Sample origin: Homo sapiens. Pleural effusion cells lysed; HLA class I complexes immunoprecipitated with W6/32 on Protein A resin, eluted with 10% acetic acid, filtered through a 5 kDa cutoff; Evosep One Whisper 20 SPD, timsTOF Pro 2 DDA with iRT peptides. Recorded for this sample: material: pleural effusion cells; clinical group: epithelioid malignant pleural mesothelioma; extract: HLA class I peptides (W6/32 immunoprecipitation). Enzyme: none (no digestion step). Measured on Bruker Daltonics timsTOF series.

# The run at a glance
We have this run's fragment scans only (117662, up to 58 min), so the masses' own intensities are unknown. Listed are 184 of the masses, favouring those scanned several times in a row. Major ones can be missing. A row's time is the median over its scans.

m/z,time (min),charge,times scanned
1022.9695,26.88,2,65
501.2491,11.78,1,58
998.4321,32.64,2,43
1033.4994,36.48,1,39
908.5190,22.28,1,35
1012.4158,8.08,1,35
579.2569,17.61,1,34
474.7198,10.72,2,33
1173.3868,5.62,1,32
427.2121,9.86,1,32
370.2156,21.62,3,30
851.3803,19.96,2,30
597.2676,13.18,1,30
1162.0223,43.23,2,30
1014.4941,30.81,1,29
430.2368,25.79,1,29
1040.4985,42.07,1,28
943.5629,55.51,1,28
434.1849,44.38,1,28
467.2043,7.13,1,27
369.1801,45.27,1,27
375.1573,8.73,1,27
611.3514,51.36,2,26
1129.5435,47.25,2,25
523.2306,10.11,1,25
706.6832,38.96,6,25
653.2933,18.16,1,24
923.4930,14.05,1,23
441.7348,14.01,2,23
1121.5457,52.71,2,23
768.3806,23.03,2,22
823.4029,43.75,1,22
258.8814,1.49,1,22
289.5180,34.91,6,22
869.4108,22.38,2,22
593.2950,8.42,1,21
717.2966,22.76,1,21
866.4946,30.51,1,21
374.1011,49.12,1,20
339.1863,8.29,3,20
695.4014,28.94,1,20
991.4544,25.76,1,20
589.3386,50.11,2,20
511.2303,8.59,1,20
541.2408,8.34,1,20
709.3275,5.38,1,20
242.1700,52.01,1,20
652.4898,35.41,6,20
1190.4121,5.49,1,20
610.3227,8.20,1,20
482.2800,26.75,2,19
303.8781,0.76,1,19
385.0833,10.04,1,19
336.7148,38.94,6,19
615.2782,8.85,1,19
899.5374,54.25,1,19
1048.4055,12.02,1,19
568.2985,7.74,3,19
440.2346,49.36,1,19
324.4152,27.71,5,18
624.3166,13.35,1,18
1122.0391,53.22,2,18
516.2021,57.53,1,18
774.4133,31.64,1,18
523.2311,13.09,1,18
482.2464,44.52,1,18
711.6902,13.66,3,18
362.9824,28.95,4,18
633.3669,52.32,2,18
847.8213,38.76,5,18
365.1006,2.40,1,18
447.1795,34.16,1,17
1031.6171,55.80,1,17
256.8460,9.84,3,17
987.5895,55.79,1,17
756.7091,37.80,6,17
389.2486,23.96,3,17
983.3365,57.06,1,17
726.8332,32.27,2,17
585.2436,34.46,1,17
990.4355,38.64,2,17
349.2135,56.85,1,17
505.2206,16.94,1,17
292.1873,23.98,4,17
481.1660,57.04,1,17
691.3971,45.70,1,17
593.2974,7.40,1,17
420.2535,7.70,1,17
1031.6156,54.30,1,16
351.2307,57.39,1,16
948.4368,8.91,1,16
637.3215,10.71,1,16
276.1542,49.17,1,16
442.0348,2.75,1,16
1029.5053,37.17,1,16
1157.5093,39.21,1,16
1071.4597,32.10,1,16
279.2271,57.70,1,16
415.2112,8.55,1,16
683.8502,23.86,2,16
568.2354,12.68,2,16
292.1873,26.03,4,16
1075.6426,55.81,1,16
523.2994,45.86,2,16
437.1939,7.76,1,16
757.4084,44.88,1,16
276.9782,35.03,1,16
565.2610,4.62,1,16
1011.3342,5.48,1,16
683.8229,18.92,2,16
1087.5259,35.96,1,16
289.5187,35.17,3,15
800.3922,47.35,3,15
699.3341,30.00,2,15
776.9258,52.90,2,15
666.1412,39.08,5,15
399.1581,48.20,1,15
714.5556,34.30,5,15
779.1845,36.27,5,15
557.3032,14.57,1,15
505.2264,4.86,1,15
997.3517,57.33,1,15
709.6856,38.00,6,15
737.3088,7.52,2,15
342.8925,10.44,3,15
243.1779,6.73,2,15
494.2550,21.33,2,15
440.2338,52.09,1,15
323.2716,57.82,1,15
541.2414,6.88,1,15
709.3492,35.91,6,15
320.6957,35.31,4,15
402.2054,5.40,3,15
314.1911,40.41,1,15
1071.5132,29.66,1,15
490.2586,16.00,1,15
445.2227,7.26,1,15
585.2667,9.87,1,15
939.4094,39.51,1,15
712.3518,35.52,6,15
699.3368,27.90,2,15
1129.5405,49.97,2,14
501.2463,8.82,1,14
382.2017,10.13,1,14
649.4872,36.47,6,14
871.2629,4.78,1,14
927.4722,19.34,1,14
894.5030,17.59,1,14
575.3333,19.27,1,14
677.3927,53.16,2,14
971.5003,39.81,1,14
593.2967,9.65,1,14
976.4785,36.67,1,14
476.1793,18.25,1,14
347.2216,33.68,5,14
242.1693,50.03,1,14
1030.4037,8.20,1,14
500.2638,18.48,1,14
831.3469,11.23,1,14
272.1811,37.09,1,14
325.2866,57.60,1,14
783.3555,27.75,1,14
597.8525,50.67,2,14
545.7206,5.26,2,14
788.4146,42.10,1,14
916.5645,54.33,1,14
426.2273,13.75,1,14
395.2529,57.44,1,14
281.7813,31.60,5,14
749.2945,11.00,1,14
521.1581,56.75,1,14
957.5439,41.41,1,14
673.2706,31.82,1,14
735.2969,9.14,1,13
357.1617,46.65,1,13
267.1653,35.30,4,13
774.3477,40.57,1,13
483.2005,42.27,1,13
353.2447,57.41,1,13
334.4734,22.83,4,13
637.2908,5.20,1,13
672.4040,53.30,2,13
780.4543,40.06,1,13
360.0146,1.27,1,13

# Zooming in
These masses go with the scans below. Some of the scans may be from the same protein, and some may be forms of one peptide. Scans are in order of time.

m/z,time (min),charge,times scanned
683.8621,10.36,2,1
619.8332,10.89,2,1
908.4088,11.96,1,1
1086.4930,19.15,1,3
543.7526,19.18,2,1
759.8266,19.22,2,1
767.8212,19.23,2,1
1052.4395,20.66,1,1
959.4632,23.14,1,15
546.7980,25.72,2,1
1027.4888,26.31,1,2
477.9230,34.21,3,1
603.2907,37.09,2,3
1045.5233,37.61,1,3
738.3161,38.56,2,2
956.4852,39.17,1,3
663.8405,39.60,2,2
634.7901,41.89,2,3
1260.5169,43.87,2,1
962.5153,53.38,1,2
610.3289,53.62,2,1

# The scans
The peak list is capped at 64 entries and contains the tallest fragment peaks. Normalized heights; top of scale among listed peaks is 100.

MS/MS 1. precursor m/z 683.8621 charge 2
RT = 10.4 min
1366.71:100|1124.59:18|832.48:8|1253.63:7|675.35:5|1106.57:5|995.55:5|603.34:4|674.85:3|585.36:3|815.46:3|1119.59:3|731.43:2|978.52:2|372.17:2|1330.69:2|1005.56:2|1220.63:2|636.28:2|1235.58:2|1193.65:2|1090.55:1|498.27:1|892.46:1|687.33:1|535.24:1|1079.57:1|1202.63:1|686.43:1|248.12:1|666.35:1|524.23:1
Candidate: LEEYTKKLNTQ
Confidence: confident, 99%
Assigned peaks: prec+ = 1366.71, y(9)+ = 1124.59, y(7)+ = 832.48, y(10)+ = 1253.63, prec-NH3++ = 675.35, y(9)-H2O+ = 1106.57, y(8)+ = 995.55, y(5)+ = 603.34, prec-H2O++ = 674.85, y(7)-NH3+ = 815.46, b(9)+ = 1119.59, y(6)+ = 731.43, y(8)-NH3+ = 978.52, b(3)+ = 372.17, b(8)+ = 1005.56, b(10)+ = 1220.63, b(5)+ = 636.28, y(10)-H2O+ = 1235.58, y(8)++ = 498.27, b(7)+ = 892.46, b(4)+ = 535.24, b(10)-H2O+ = 1202.63, y(2)+ = 248.12

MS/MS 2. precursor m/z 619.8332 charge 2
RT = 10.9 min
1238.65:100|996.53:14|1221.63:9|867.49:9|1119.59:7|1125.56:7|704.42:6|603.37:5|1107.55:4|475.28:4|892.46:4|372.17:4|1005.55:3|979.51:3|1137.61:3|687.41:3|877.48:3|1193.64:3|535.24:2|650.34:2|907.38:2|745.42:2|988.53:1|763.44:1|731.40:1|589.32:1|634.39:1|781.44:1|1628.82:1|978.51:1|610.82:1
Against scan 1, the neutral mass is about 128.06 Da lighter. Recurring here: scan 1's b(3)+, b(4)+, b(7)+, b(8)+ and b(9)+. Moved by the same mass: that scan's y(5)+ to 475.28 (y(4)+ here), y(6)+ to 603.37 (y(5)+ here), y(7)+ to 704.42 (y(6)+ here), y(8)+ to 867.49 (y(7)+ here), y(9)+ to 996.53 (y(8)+ here).
Candidate: LEEYTKKLNT
Confidence: confident, 99%
Assigned peaks: prec+ = 1238.65, y(8)+ = 996.53, y(7)+ = 867.49, b(9)+ = 1119.59, y(9)+ = 1125.56, y(6)+ = 704.42, y(5)+ = 603.37, y(9)-H2O+ = 1107.55, y(4)+ = 475.28, b(7)+ = 892.46, b(3)+ = 372.17, b(8)+ = 1005.55, y(8)-NH3+ = 979.51, y(6)-NH3+ = 687.41, b(4)+ = 535.24, b(8)-NH3+ = 988.53, y(8)-H2O+ = 978.51, prec-H2O++ = 610.82

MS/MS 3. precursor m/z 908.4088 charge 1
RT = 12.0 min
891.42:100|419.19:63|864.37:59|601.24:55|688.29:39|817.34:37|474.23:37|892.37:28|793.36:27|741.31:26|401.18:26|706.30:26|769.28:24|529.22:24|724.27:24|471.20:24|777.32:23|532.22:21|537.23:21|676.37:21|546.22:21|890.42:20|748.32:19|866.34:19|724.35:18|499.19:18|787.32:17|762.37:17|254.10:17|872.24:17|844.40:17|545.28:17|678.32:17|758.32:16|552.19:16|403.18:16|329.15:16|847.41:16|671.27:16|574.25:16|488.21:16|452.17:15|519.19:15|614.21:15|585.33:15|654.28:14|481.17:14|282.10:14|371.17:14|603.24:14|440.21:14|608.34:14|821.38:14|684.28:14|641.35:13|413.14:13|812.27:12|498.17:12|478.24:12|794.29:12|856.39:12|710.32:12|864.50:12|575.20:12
Candidate: TEEATSSAL
Confidence: fairly confident, 95%
Assigned peaks: prec-NH3+ = 891.42, b(6)-H2O+ = 601.24, b(7)-H2O+ = 688.29, b(7)+ = 706.30, b(8)+ = 777.32, b(5)+ = 532.22, prec-H2O+ = 890.42, y(7)+ = 678.32, y(5)+ = 478.24

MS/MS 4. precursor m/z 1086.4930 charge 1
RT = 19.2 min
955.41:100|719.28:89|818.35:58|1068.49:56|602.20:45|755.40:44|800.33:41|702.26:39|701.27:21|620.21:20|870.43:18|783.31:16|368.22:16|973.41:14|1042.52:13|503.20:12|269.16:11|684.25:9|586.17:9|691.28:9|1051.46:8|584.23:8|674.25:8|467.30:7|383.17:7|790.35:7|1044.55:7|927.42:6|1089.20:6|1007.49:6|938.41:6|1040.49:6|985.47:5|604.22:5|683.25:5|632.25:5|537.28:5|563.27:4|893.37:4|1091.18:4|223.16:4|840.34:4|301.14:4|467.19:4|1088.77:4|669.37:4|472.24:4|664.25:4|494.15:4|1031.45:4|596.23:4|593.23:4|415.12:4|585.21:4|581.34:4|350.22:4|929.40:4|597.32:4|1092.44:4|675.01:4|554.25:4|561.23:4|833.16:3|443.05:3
Candidate: SEDSSNVVHL
Confidence: confident, 99%
Assigned peaks: b(9)+ = 955.41, b(7)+ = 719.28, b(8)+ = 818.35, prec-H2O+ = 1068.49, b(6)-H2O+ = 602.20, y(7)+ = 755.40, b(8)-H2O+ = 800.33, b(7)-NH3+ = 702.26, b(7)-H2O+ = 701.27, b(6)+ = 620.21, y(8)+ = 870.43, y(3)+ = 368.22, y(2)+ = 269.16, a(7)+ = 691.28, y(4)+ = 467.30, a(8)+ = 790.35, a(9)+ = 927.42, y(5)+ = 581.34, y(3)-H2O+ = 350.22

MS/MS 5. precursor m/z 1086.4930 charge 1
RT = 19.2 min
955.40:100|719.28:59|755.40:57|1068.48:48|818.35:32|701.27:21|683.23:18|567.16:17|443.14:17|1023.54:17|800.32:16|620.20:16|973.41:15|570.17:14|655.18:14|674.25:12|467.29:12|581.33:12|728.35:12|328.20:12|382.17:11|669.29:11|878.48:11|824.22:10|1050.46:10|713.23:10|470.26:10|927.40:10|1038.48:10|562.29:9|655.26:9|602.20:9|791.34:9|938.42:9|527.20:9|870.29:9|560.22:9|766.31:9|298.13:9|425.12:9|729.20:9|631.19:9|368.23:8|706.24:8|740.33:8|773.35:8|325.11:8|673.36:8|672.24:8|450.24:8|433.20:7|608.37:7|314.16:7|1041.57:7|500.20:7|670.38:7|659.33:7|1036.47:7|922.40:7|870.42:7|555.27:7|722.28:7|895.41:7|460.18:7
Same precursor as scan 4 and at about the same time. Shared peaks include scan 4's b(7)+, b(8)+, b(9)+, y(3)+, y(4)+, y(5)+, y(7)+ and y(8)+.
Candidate: SEDSSNVVHL
Confidence: confident, 99%
Assigned peaks: b(9)+ = 955.40, b(7)+ = 719.28, y(7)+ = 755.40, prec-H2O+ = 1068.48, b(8)+ = 818.35, b(7)-H2O+ = 701.27, b(8)-H2O+ = 800.32, b(6)+ = 620.20, y(4)+ = 467.29, y(5)+ = 581.33, a(9)+ = 927.40, b(6)-H2O+ = 602.20, y(3)+ = 368.23, int. NVVH = 450.24, y(8)+ = 870.42

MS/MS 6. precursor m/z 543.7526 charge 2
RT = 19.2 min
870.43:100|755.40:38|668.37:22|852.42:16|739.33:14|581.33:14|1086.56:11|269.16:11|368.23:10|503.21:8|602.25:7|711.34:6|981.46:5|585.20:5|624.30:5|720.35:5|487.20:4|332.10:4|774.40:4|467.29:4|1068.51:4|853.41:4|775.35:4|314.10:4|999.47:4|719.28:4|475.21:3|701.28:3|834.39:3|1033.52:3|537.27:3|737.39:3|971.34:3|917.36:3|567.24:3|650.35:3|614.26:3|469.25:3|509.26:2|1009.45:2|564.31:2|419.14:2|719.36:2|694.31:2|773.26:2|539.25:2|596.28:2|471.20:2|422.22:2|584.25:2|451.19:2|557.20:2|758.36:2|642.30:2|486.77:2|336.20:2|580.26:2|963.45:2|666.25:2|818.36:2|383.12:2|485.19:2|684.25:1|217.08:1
Same neutral mass as scan 4, at another charge and at about the same time. The peaks in common include scan 4's b(7)+, b(8)+, y(2)+, y(3)+, y(4)+, y(5)+, y(7)+ and y(8)+.
Candidate: SEDSSNVVHL
Confidence: confident, 99%
Assigned peaks: y(8)+ = 870.43, y(7)+ = 755.40, y(6)+ = 668.37, y(8)-H2O+ = 852.42, y(5)+ = 581.33, y(2)+ = 269.16, y(3)+ = 368.23, y(9)-H2O+ = 981.46, b(3)+ = 332.10, y(4)+ = 467.29, y(8)-NH3+ = 853.41, b(3)-H2O+ = 314.10, y(9)+ = 999.47, b(7)+ = 719.28, b(7)-H2O+ = 701.28, y(7)-H2O+ = 737.39, y(6)-H2O+ = 650.35, y(5)-NH3+ = 564.31, b(4)+ = 419.14, int. VVH = 336.20, b(8)+ = 818.36, b(2)+ = 217.08

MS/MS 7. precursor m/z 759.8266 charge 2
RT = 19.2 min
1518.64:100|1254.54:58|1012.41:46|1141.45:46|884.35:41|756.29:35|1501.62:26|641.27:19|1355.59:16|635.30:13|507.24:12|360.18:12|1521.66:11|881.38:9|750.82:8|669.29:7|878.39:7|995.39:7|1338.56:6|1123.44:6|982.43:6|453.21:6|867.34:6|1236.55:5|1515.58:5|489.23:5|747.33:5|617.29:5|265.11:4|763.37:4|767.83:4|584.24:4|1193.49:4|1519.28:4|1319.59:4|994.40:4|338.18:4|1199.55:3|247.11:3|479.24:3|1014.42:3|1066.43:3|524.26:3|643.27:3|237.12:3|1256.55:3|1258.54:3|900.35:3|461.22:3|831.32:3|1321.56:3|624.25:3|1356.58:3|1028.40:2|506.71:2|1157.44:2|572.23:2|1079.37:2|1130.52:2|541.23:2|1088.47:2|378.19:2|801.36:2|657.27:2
Candidate: YTLEQQDGMDRY
Confidence: confident, 99%
Assigned peaks: prec+ = 1518.64, y(10)+ = 1254.54, y(8)+ = 1012.41, y(9)+ = 1141.45, y(7)+ = 884.35, y(6)+ = 756.29, y(5)+ = 641.27, y(11)+ = 1355.59, b(5)+ = 635.30, b(4)+ = 507.24, b(3)-H2O+ = 360.18, prec-H2O++ = 750.82, b(11)++ = 669.29, b(7)+ = 878.39, y(8)-NH3+ = 995.39, y(11)-NH3+ = 1338.56, y(9)-H2O+ = 1123.44, y(3)+ = 453.21, y(7)-NH3+ = 867.34, y(10)-H2O+ = 1236.55, b(4)-H2O+ = 489.23, b(5)-H2O+ = 617.29, b(2)+ = 265.11, b(6)+ = 763.37, y(4)+ = 584.24, b(11)-H2O+ = 1319.59, y(8)-H2O+ = 994.40, y(2)+ = 338.18, b(2)-H2O+ = 247.11, a(4)+ = 479.24, b(9)+ = 1066.43, a(2)+ = 237.12, y(5)-NH3+ = 624.25, y(11)+ isotope = 1356.58, y(8)++ = 506.71

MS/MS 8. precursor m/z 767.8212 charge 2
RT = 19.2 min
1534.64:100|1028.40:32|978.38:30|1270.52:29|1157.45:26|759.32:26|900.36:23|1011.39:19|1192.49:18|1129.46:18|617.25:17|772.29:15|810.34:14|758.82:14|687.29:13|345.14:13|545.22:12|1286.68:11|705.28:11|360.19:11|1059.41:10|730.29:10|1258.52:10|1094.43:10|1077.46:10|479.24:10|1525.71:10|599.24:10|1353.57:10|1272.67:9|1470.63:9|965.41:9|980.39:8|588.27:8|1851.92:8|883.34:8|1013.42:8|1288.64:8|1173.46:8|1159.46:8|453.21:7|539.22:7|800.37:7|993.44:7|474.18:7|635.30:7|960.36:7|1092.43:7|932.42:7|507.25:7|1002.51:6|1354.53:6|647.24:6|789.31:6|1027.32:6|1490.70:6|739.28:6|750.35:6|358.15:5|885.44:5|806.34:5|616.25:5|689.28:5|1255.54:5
Against scan 7, this peptide measures about 15.99 Da heavier. Shared peaks include that scan's b(4)+, b(5)+ and y(3)+. Moved by the same mass: that scan's y(6)+ to 772.29, y(7)+ to 900.36, y(8)+ to 1028.40, y(9)+ to 1157.45, y(10)+ to 1270.52.
Candidate: YTLEQQDGM(ox)DRY
Confidence: confident, 99%
Assigned peaks: prec+ = 1534.64, y(8)+ = 1028.40, y(10)+ = 1270.52, y(9)+ = 1157.45, prec-NH3++ = 759.32, y(7)+ = 900.36, y(8)-NH3+ = 1011.39, y(6)+ = 772.29, prec-H2O++ = 758.82, b(3)-H2O+ = 360.19, a(4)+ = 479.24, b(11)+ = 1353.57, y(7)-NH3+ = 883.34, y(3)+ = 453.21, b(5)+ = 635.30, b(4)+ = 507.25, y(11)-NH3+ = 1354.53

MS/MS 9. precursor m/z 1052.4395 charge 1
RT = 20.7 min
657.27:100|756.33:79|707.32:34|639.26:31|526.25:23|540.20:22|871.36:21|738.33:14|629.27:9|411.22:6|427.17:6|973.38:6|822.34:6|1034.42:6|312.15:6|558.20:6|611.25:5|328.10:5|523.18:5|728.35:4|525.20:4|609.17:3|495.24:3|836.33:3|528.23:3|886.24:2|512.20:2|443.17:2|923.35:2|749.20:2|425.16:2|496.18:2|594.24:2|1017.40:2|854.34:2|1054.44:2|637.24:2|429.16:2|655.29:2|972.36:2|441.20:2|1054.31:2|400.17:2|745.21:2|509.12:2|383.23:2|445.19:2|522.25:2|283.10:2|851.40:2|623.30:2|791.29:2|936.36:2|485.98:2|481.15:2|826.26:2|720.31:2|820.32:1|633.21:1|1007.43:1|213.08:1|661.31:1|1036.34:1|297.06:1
Candidate: ETDPDVVDY
Confidence: confident, 99%
Assigned peaks: b(6)+ = 657.27, b(7)+ = 756.33, y(6)+ = 707.32, b(6)-H2O+ = 639.26, int. PDVVD = 526.25, b(8)+ = 871.36, b(7)-H2O+ = 738.33, a(6)+ = 629.27, int. PDVV = 411.22, int. DPDV = 427.17, y(7)+ = 822.34, prec-H2O+ = 1034.42, b(5)+ = 558.20, a(7)+ = 728.35, y(4)+ = 495.24, b(4)+ = 443.17, b(4)-H2O+ = 425.16, int. TDPD = 429.16, int. DP = 213.08

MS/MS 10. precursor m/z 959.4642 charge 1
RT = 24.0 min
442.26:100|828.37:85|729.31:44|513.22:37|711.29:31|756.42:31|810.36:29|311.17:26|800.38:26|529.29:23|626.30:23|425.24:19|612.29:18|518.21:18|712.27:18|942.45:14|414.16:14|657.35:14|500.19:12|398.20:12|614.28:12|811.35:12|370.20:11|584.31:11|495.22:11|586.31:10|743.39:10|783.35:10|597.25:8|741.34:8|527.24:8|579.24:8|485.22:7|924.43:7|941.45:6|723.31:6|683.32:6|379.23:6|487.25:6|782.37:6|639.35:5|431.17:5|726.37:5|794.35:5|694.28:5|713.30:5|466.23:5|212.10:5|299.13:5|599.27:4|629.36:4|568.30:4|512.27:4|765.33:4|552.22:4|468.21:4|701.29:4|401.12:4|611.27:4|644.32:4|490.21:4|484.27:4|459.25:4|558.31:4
Candidate: SEVDSPNVL
Confidence: confident, 99%
Assigned peaks: y(4)+ = 442.26, b(8)+ = 828.37, b(7)+ = 729.31, b(7)-H2O+ = 711.29, b(8)-H2O+ = 810.36, int. PNV = 311.17, a(8)+ = 800.38, y(5)+ = 529.29, y(6)-H2O+ = 626.30, y(4)-NH3+ = 425.24, b(5)+ = 518.21, b(7)-NH3+ = 712.27, int. DSPN = 414.16, b(5)-H2O+ = 500.19, int. SPNV = 398.20, b(8)-NH3+ = 811.35, y(7)+ = 743.39, b(6)-H2O+ = 597.25, prec-H2O+ = 941.45, b(4)+ = 431.17, y(7)-NH3+ = 726.37, int. PN = 212.10, int. SPN = 299.13, y(5)-NH3+ = 512.27, y(6)+ = 644.32, a(5)+ = 490.21

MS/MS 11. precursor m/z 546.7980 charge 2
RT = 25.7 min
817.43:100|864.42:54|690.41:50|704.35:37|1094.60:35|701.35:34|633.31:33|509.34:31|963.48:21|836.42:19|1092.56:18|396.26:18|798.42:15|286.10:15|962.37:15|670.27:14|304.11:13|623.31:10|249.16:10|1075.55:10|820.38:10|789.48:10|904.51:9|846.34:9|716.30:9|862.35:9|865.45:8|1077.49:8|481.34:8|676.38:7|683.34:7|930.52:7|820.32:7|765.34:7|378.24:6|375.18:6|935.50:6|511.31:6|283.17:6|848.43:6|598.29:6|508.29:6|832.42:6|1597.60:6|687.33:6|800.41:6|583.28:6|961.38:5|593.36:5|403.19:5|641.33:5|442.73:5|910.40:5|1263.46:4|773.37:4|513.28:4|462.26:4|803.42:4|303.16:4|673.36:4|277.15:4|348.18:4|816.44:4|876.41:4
Candidate: TSDVPGKLIY
Confidence: fairly confident, 90%
Assigned peaks: y(6)+ = 690.41, b(8)+ = 798.42, b(3)-H2O+ = 286.10, b(3)+ = 304.11, y(7)+ = 789.48, y(8)+ = 904.51, y(5)+ = 593.36, y(2)-H2O+ = 277.15

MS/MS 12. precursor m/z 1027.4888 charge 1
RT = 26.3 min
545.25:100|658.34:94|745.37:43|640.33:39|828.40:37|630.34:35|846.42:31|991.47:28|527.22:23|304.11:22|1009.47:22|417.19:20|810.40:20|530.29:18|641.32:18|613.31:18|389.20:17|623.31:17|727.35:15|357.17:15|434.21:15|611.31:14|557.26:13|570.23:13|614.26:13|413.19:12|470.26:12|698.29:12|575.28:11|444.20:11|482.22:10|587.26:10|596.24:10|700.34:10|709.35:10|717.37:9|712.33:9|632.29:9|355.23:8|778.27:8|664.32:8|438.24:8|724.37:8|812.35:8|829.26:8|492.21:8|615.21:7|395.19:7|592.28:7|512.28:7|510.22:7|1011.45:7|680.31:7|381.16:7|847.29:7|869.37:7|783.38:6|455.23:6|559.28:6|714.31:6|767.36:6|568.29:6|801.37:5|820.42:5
Candidate: TSDLQLSTY
Confidence: confident, 99%
Assigned peaks: b(5)+ = 545.25, b(6)+ = 658.34, b(7)+ = 745.37, b(6)-H2O+ = 640.33, b(8)-H2O+ = 828.40, a(6)+ = 630.34, b(8)+ = 846.42, b(5)-H2O+ = 527.22, b(3)+ = 304.11, prec-H2O+ = 1009.47, b(4)+ = 417.19, b(6)-NH3+ = 641.32, a(4)+ = 389.20, b(7)-H2O+ = 727.35, int. DLQ = 357.17, y(5)+ = 611.31, int. DLQL = 470.26, int. SDLQ = 444.20, a(7)+ = 717.37, int. LQL = 355.23, y(6)+ = 724.37

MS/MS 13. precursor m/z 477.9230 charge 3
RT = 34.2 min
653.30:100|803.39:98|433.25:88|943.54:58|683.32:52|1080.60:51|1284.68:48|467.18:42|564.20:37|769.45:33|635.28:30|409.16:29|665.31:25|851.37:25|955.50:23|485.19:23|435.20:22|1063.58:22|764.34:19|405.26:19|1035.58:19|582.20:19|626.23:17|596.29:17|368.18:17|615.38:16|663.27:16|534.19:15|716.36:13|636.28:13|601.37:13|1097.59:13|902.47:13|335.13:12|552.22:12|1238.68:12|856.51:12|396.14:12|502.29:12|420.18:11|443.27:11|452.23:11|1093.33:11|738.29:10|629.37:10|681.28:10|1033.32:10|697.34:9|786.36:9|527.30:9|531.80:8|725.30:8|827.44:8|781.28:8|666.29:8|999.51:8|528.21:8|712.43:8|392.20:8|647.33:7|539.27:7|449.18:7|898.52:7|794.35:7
Candidate: RLYPVSARHWF
Confidence: confident, 99%
Assigned peaks: y(6)+ = 803.39, b(3)+ = 433.25, b(8)+ = 943.54, b(9)+ = 1080.60, b(9)-NH3+ = 1063.58, a(3)+ = 405.26, y(5)+ = 716.36, y(7)+ = 902.47, int. SARH = 452.23, b(5)+ = 629.37, y(6)-NH3+ = 786.36, b(9)-H2O++ = 531.80, y(8)+ = 999.51
Probable second peptide in the scan: GEGPLDVRL, charge 2, m/z 478.26; its peaks: y(4)+ = 502.29, y(5)+ = 615.38, y(6)+ = 712.43, y(7)+ = 769.45

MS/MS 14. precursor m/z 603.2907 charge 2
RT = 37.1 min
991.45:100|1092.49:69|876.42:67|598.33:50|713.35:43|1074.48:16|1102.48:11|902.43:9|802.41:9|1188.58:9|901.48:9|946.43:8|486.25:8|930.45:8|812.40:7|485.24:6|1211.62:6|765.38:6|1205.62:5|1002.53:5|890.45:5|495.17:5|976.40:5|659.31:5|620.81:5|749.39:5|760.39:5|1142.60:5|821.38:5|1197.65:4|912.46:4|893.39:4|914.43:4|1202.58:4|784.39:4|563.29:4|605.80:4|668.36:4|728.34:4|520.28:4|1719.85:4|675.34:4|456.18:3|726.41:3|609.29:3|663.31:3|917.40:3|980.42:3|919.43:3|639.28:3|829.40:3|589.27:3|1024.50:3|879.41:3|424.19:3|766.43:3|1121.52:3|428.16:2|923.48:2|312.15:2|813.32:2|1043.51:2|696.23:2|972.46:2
Candidate: LTDYDIRFY
Confidence: confident, 99%
Assigned peaks: y(7)+ = 991.45, y(8)+ = 1092.49, y(6)+ = 876.42, y(4)+ = 598.33, y(5)+ = 713.35, y(8)-H2O+ = 1074.48, y(3)+ = 485.24, int. TDYD = 495.17, b(8)+ = 1024.50, b(3)-H2O+ = 312.15

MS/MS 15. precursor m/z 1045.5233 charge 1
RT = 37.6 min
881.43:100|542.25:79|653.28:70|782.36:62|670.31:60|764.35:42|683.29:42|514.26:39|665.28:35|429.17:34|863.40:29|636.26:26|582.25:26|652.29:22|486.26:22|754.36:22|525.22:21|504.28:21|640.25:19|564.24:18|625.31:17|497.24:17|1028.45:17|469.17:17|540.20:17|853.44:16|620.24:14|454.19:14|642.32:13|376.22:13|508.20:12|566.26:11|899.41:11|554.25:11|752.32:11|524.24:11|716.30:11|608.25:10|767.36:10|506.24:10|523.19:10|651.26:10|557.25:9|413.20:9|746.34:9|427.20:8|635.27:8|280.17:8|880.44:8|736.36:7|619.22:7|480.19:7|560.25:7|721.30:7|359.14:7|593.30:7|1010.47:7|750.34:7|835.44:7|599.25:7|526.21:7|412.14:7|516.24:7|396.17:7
Candidate: AENNIQPIF
Confidence: confident, 99%
Assigned peaks: b(5)+ = 542.25, b(6)-NH3+ = 653.28, b(6)+ = 670.31, a(5)+ = 514.26, b(4)+ = 429.17, b(6)-H2O+ = 652.29, y(4)-H2O+ = 486.26, b(5)-NH3+ = 525.22, y(4)+ = 504.28, a(6)+ = 642.32, y(3)+ = 376.22, b(5)-H2O+ = 524.24, b(7)+ = 767.36, b(8)+ = 880.44, b(7)-NH3+ = 750.34, b(4)-NH3+ = 412.14
Probable second peptide in the scan: HEDSLTVVF, charge 1, m/z 1046.52; its peaks: b(4)+ = 469.17, b(5)+ = 582.25, b(6)+ = 683.29, b(7)+ = 782.36, b(8)+ = 881.43

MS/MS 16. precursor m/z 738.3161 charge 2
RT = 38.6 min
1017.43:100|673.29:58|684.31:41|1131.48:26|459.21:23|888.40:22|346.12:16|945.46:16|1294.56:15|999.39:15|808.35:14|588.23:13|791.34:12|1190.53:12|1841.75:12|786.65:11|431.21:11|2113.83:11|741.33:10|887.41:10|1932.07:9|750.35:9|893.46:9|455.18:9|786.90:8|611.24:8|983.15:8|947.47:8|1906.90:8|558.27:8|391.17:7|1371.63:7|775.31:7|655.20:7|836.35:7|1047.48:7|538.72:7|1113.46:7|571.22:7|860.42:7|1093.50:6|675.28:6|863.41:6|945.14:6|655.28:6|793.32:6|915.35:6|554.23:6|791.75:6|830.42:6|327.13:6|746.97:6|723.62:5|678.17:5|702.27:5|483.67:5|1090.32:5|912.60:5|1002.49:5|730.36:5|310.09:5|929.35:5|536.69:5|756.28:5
Candidate: ESELPQGFQDYY
Confidence: confident, 99%
Assigned peaks: y(8)+ = 1017.43, int. PQGFQD = 673.29, b(6)+ = 684.31, b(10)+ = 1131.48, b(4)+ = 459.21, b(8)+ = 888.40, b(3)+ = 346.12, b(11)+ = 1294.56, y(8)-H2O+ = 999.39, y(4)+ = 588.23, a(4)+ = 431.21, b(7)+ = 741.33, int. PQGFQ = 558.27, y(6)-NH3+ = 775.31, b(10)-H2O+ = 1113.46, y(2)-H2O+ = 327.13

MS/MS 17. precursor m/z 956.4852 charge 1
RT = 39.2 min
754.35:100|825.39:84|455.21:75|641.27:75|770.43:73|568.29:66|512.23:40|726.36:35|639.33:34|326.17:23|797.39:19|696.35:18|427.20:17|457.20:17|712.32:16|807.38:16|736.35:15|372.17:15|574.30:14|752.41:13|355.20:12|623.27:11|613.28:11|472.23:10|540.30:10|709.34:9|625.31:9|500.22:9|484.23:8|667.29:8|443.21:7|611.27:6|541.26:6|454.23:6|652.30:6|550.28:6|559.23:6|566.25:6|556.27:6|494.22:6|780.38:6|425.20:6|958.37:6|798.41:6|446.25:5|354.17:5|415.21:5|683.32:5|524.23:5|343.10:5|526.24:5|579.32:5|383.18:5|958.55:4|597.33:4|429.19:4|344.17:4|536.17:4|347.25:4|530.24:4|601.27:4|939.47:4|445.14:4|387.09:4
Candidate: GEPVEELAL
Confidence: confident, 99%
Assigned peaks: b(7)+ = 754.35, b(8)+ = 825.39, int. EPVE = 455.21, b(6)+ = 641.27, y(7)+ = 770.43, int. PVEEL = 568.29, b(5)+ = 512.23, a(7)+ = 726.36, int. PVEELA = 639.33, int. EPV = 326.17, a(8)+ = 797.39, b(8)-H2O+ = 807.38, b(7)-H2O+ = 736.35, int. EEL = 372.17, y(5)+ = 574.30, y(7)-H2O+ = 752.41, a(4)+ = 355.20, b(6)-H2O+ = 623.27, a(6)+ = 613.28, a(5)+ = 484.23, int. EELA = 443.21, y(5)-H2O+ = 556.27, b(5)-H2O+ = 494.22, a(8)+ isotope = 798.41, b(4)+ = 383.18, prec-NH3+ = 939.47

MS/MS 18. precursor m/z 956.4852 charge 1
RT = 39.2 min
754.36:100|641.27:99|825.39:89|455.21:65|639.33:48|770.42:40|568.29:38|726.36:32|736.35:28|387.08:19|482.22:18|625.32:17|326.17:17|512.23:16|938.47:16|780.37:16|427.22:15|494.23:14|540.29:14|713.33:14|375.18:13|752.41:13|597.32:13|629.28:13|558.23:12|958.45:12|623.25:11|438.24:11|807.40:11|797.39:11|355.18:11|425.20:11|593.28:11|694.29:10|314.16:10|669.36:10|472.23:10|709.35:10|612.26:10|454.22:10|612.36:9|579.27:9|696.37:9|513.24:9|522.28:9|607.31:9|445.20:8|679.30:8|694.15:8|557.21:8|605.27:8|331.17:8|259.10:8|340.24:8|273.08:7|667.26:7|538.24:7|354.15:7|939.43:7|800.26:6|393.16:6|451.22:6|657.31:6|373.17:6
Same precursor as scan 17 and at about the same time. Shared peaks include scan 17's b(5)+, b(6)+, b(7)+, b(8)+ and y(7)+.
Candidate: GEPVEELAL
Confidence: confident, 99%
Assigned peaks: b(7)+ = 754.36, b(6)+ = 641.27, b(8)+ = 825.39, int. EPVE = 455.21, int. PVEELA = 639.33, y(7)+ = 770.42, int. PVEEL = 568.29, a(7)+ = 726.36, b(7)-H2O+ = 736.35, int. EPV = 326.17, b(5)+ = 512.23, prec-H2O+ = 938.47, b(5)-H2O+ = 494.23, y(7)-H2O+ = 752.41, b(6)-H2O+ = 623.25, b(8)-H2O+ = 807.40, a(8)+ = 797.39

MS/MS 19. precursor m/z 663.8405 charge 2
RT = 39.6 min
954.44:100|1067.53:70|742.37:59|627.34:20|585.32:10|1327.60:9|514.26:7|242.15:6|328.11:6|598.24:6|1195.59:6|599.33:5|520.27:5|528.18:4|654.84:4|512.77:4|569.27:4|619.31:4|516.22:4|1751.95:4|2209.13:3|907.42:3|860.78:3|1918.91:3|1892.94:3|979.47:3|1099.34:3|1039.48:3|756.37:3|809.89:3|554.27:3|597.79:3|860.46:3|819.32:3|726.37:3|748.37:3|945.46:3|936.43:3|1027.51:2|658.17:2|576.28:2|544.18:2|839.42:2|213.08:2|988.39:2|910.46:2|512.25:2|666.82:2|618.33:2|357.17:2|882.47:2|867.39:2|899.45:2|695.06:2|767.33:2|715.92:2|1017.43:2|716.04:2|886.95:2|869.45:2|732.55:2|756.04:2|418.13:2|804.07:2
Candidate: REVELDPDIQL
Confidence: confident, 99%
Assigned peaks: b(8)+ = 954.44, b(9)+ = 1067.53, b(6)+ = 742.37, b(5)+ = 627.34, y(5)+ = 585.32, b(4)+ = 514.26, y(2)-H2O+ = 242.15, int. DPD = 328.11, b(10)+ = 1195.59, prec-H2O++ = 654.84, b(8)-H2O+ = 936.43, b(7)+ = 839.42, int. DP = 213.08

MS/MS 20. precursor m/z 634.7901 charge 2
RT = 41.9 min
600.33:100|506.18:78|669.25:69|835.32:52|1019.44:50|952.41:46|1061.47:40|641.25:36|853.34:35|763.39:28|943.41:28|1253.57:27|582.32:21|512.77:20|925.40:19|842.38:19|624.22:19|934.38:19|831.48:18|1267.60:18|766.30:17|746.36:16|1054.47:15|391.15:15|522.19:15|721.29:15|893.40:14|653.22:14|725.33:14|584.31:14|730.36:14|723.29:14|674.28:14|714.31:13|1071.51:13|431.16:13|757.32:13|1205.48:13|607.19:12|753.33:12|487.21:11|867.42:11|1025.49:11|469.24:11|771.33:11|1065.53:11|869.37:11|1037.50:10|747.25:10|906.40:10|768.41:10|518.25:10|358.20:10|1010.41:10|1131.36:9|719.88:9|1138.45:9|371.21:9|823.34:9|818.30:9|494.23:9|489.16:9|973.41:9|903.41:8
Candidate: NEFDYPSVGQL
Confidence: confident, 99%
Assigned peaks: y(6)+ = 600.33, b(4)+ = 506.18, b(5)+ = 669.25, b(7)-H2O+ = 835.32, b(8)+ = 952.41, a(5)+ = 641.25, b(7)+ = 853.34, y(7)+ = 763.39, y(6)-H2O+ = 582.32, b(8)-H2O+ = 934.38, b(6)+ = 766.30, y(7)-NH3+ = 746.36, b(3)+ = 391.15, y(9)+ = 1025.49, int. PSVGQ = 469.24, b(4)-NH3+ = 489.16

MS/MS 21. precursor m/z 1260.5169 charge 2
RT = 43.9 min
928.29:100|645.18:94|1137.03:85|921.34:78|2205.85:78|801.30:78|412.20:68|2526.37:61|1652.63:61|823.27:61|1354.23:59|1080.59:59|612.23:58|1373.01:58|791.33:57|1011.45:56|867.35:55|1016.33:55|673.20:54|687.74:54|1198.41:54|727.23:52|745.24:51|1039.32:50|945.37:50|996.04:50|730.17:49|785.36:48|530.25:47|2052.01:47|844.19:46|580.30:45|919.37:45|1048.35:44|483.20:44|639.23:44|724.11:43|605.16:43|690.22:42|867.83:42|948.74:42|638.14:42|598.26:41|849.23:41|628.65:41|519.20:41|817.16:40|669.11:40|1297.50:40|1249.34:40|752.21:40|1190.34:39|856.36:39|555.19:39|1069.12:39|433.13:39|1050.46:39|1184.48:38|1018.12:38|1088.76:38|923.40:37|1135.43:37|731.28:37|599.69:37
Candidate: not identified

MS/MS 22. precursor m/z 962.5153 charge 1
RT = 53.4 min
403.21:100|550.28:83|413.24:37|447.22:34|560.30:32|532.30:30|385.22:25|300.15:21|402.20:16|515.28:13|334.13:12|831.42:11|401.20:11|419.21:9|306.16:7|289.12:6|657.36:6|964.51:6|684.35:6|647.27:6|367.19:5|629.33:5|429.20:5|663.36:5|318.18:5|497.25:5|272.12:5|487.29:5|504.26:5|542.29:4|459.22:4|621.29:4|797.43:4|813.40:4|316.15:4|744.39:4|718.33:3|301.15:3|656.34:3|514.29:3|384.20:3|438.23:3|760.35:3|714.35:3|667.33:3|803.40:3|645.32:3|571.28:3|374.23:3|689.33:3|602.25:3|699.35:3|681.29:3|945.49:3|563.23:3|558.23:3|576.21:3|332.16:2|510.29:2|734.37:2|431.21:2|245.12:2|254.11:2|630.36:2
Candidate: GELLFPSSL
Confidence: confident, 99%
Assigned peaks: y(4)+ = 403.21, y(5)+ = 550.28, b(4)+ = 413.24, b(5)+ = 560.30, a(5)+ = 532.30, b(3)+ = 300.15, b(8)+ = 831.42, b(6)+ = 657.36, y(6)+ = 663.36, int. PSS = 272.12, b(5)-H2O+ = 542.29, b(8)-H2O+ = 813.40, b(7)+ = 744.39, int. FPS = 332.16, int. FP = 245.12, int. PSS-H2O = 254.11

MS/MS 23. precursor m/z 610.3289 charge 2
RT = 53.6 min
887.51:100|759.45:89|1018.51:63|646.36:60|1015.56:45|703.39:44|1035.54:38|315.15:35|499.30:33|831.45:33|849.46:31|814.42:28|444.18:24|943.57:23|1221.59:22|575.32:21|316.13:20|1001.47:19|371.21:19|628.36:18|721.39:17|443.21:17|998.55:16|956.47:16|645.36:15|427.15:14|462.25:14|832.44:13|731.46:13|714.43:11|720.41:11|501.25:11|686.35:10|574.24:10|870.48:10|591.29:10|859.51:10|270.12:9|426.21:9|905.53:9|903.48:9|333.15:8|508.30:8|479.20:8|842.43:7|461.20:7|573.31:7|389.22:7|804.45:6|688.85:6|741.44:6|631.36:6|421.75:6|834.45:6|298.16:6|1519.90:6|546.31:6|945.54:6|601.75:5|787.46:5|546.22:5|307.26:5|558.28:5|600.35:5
Candidate: ALWKFIQQW
Confidence: confident, 99%
Assigned peaks: b(7)+ = 887.51, b(6)+ = 759.45, y(7)-NH3+ = 1018.51, b(5)+ = 646.36, b(8)+ = 1015.56, y(7)+ = 1035.54, b(4)+ = 499.30, y(6)+ = 849.46, y(3)-NH3+ = 444.18, y(2)-NH3+ = 316.13, b(3)+ = 371.21, b(5)-H2O+ = 628.36, y(5)+ = 721.39, y(3)-H2O+ = 443.21, b(8)-NH3+ = 998.55, int. WKF = 462.25, y(6)-NH3+ = 832.44, a(6)+ = 731.46, b(7)-NH3+ = 870.48, a(7)+ = 859.51, y(2)+ = 333.15, b(8)++ = 508.30, y(3)+ = 461.20, int. FIQ = 389.22, b(6)-H2O+ = 741.44

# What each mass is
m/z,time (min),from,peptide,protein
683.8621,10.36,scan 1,LEEYTKKLNTQ,APOA1
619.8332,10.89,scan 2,LEEYTKKLNT,APOA1
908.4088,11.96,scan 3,TEEATSSAL,NUP214
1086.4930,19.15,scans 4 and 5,SEDSSNVVHL,ITGB2
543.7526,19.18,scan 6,SEDSSNVVHL,ITGB2
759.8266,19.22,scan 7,YTLEQQDGMDRY,ITGB2
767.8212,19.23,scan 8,YTLEQQDGM(ox)DRY,ITGB2
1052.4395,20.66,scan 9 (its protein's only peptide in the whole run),ETDPDVVDY,ARHGAP6 (rests on one peptide)
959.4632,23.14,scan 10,SEVDSPNVL,ZNF217
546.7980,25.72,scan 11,TSDVPGKLIY,ITGB2
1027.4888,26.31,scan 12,TSDLQLSTY,ATP6AP1
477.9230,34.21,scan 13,RLYPVSARHWF,ATP6AP1
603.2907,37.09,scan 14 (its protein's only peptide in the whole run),LTDYDIRFY,CSNK2A1 (or a close relative) (rests on one peptide)
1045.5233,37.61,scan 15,AENNIQPIF,ITGB2
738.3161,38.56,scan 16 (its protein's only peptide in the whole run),ESELPQGFQDYY,C3AR1 (rests on one peptide)
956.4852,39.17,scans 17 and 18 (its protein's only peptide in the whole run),GEPVEELAL,WDR55 (rests on one peptide)
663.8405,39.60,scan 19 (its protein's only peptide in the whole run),REVELDPDIQL,KATNAL1 (rests on one peptide)
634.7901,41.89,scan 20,NEFDYPSVGQL,ITGB2
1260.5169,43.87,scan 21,no label,-
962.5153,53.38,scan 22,GELLFPSSL,NUP214
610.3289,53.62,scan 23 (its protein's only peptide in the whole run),ALWKFIQQW,PEF1 (rests on one peptide)

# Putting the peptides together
- Scans 1 and 2: 2 peptides of Apolipoprotein A-I (APOA1, P02647). These scans cover residues 257-267 of its 267 residues.
- Scans 3 and 22: 2 peptides of Nuclear pore complex protein Nup214 (NUP214, P35658). These scans cover residues 1318-1326 and 1493-1501 of its 2090 residues.
- Scans 4, 5, 6, 7, 8, 11, 15 and 20: 5 peptides of Integrin beta-2 (ITGB2, P05107). These scans cover residues 297-307, 312-320, 346-355, 521-530 and 674-685 of its 769 residues.
- Scans 12 and 13: 2 peptides of V-type proton ATPase subunit S1 (ATP6AP1, Q15904). These scans cover residues 69-77 and 330-340 of its 470 residues.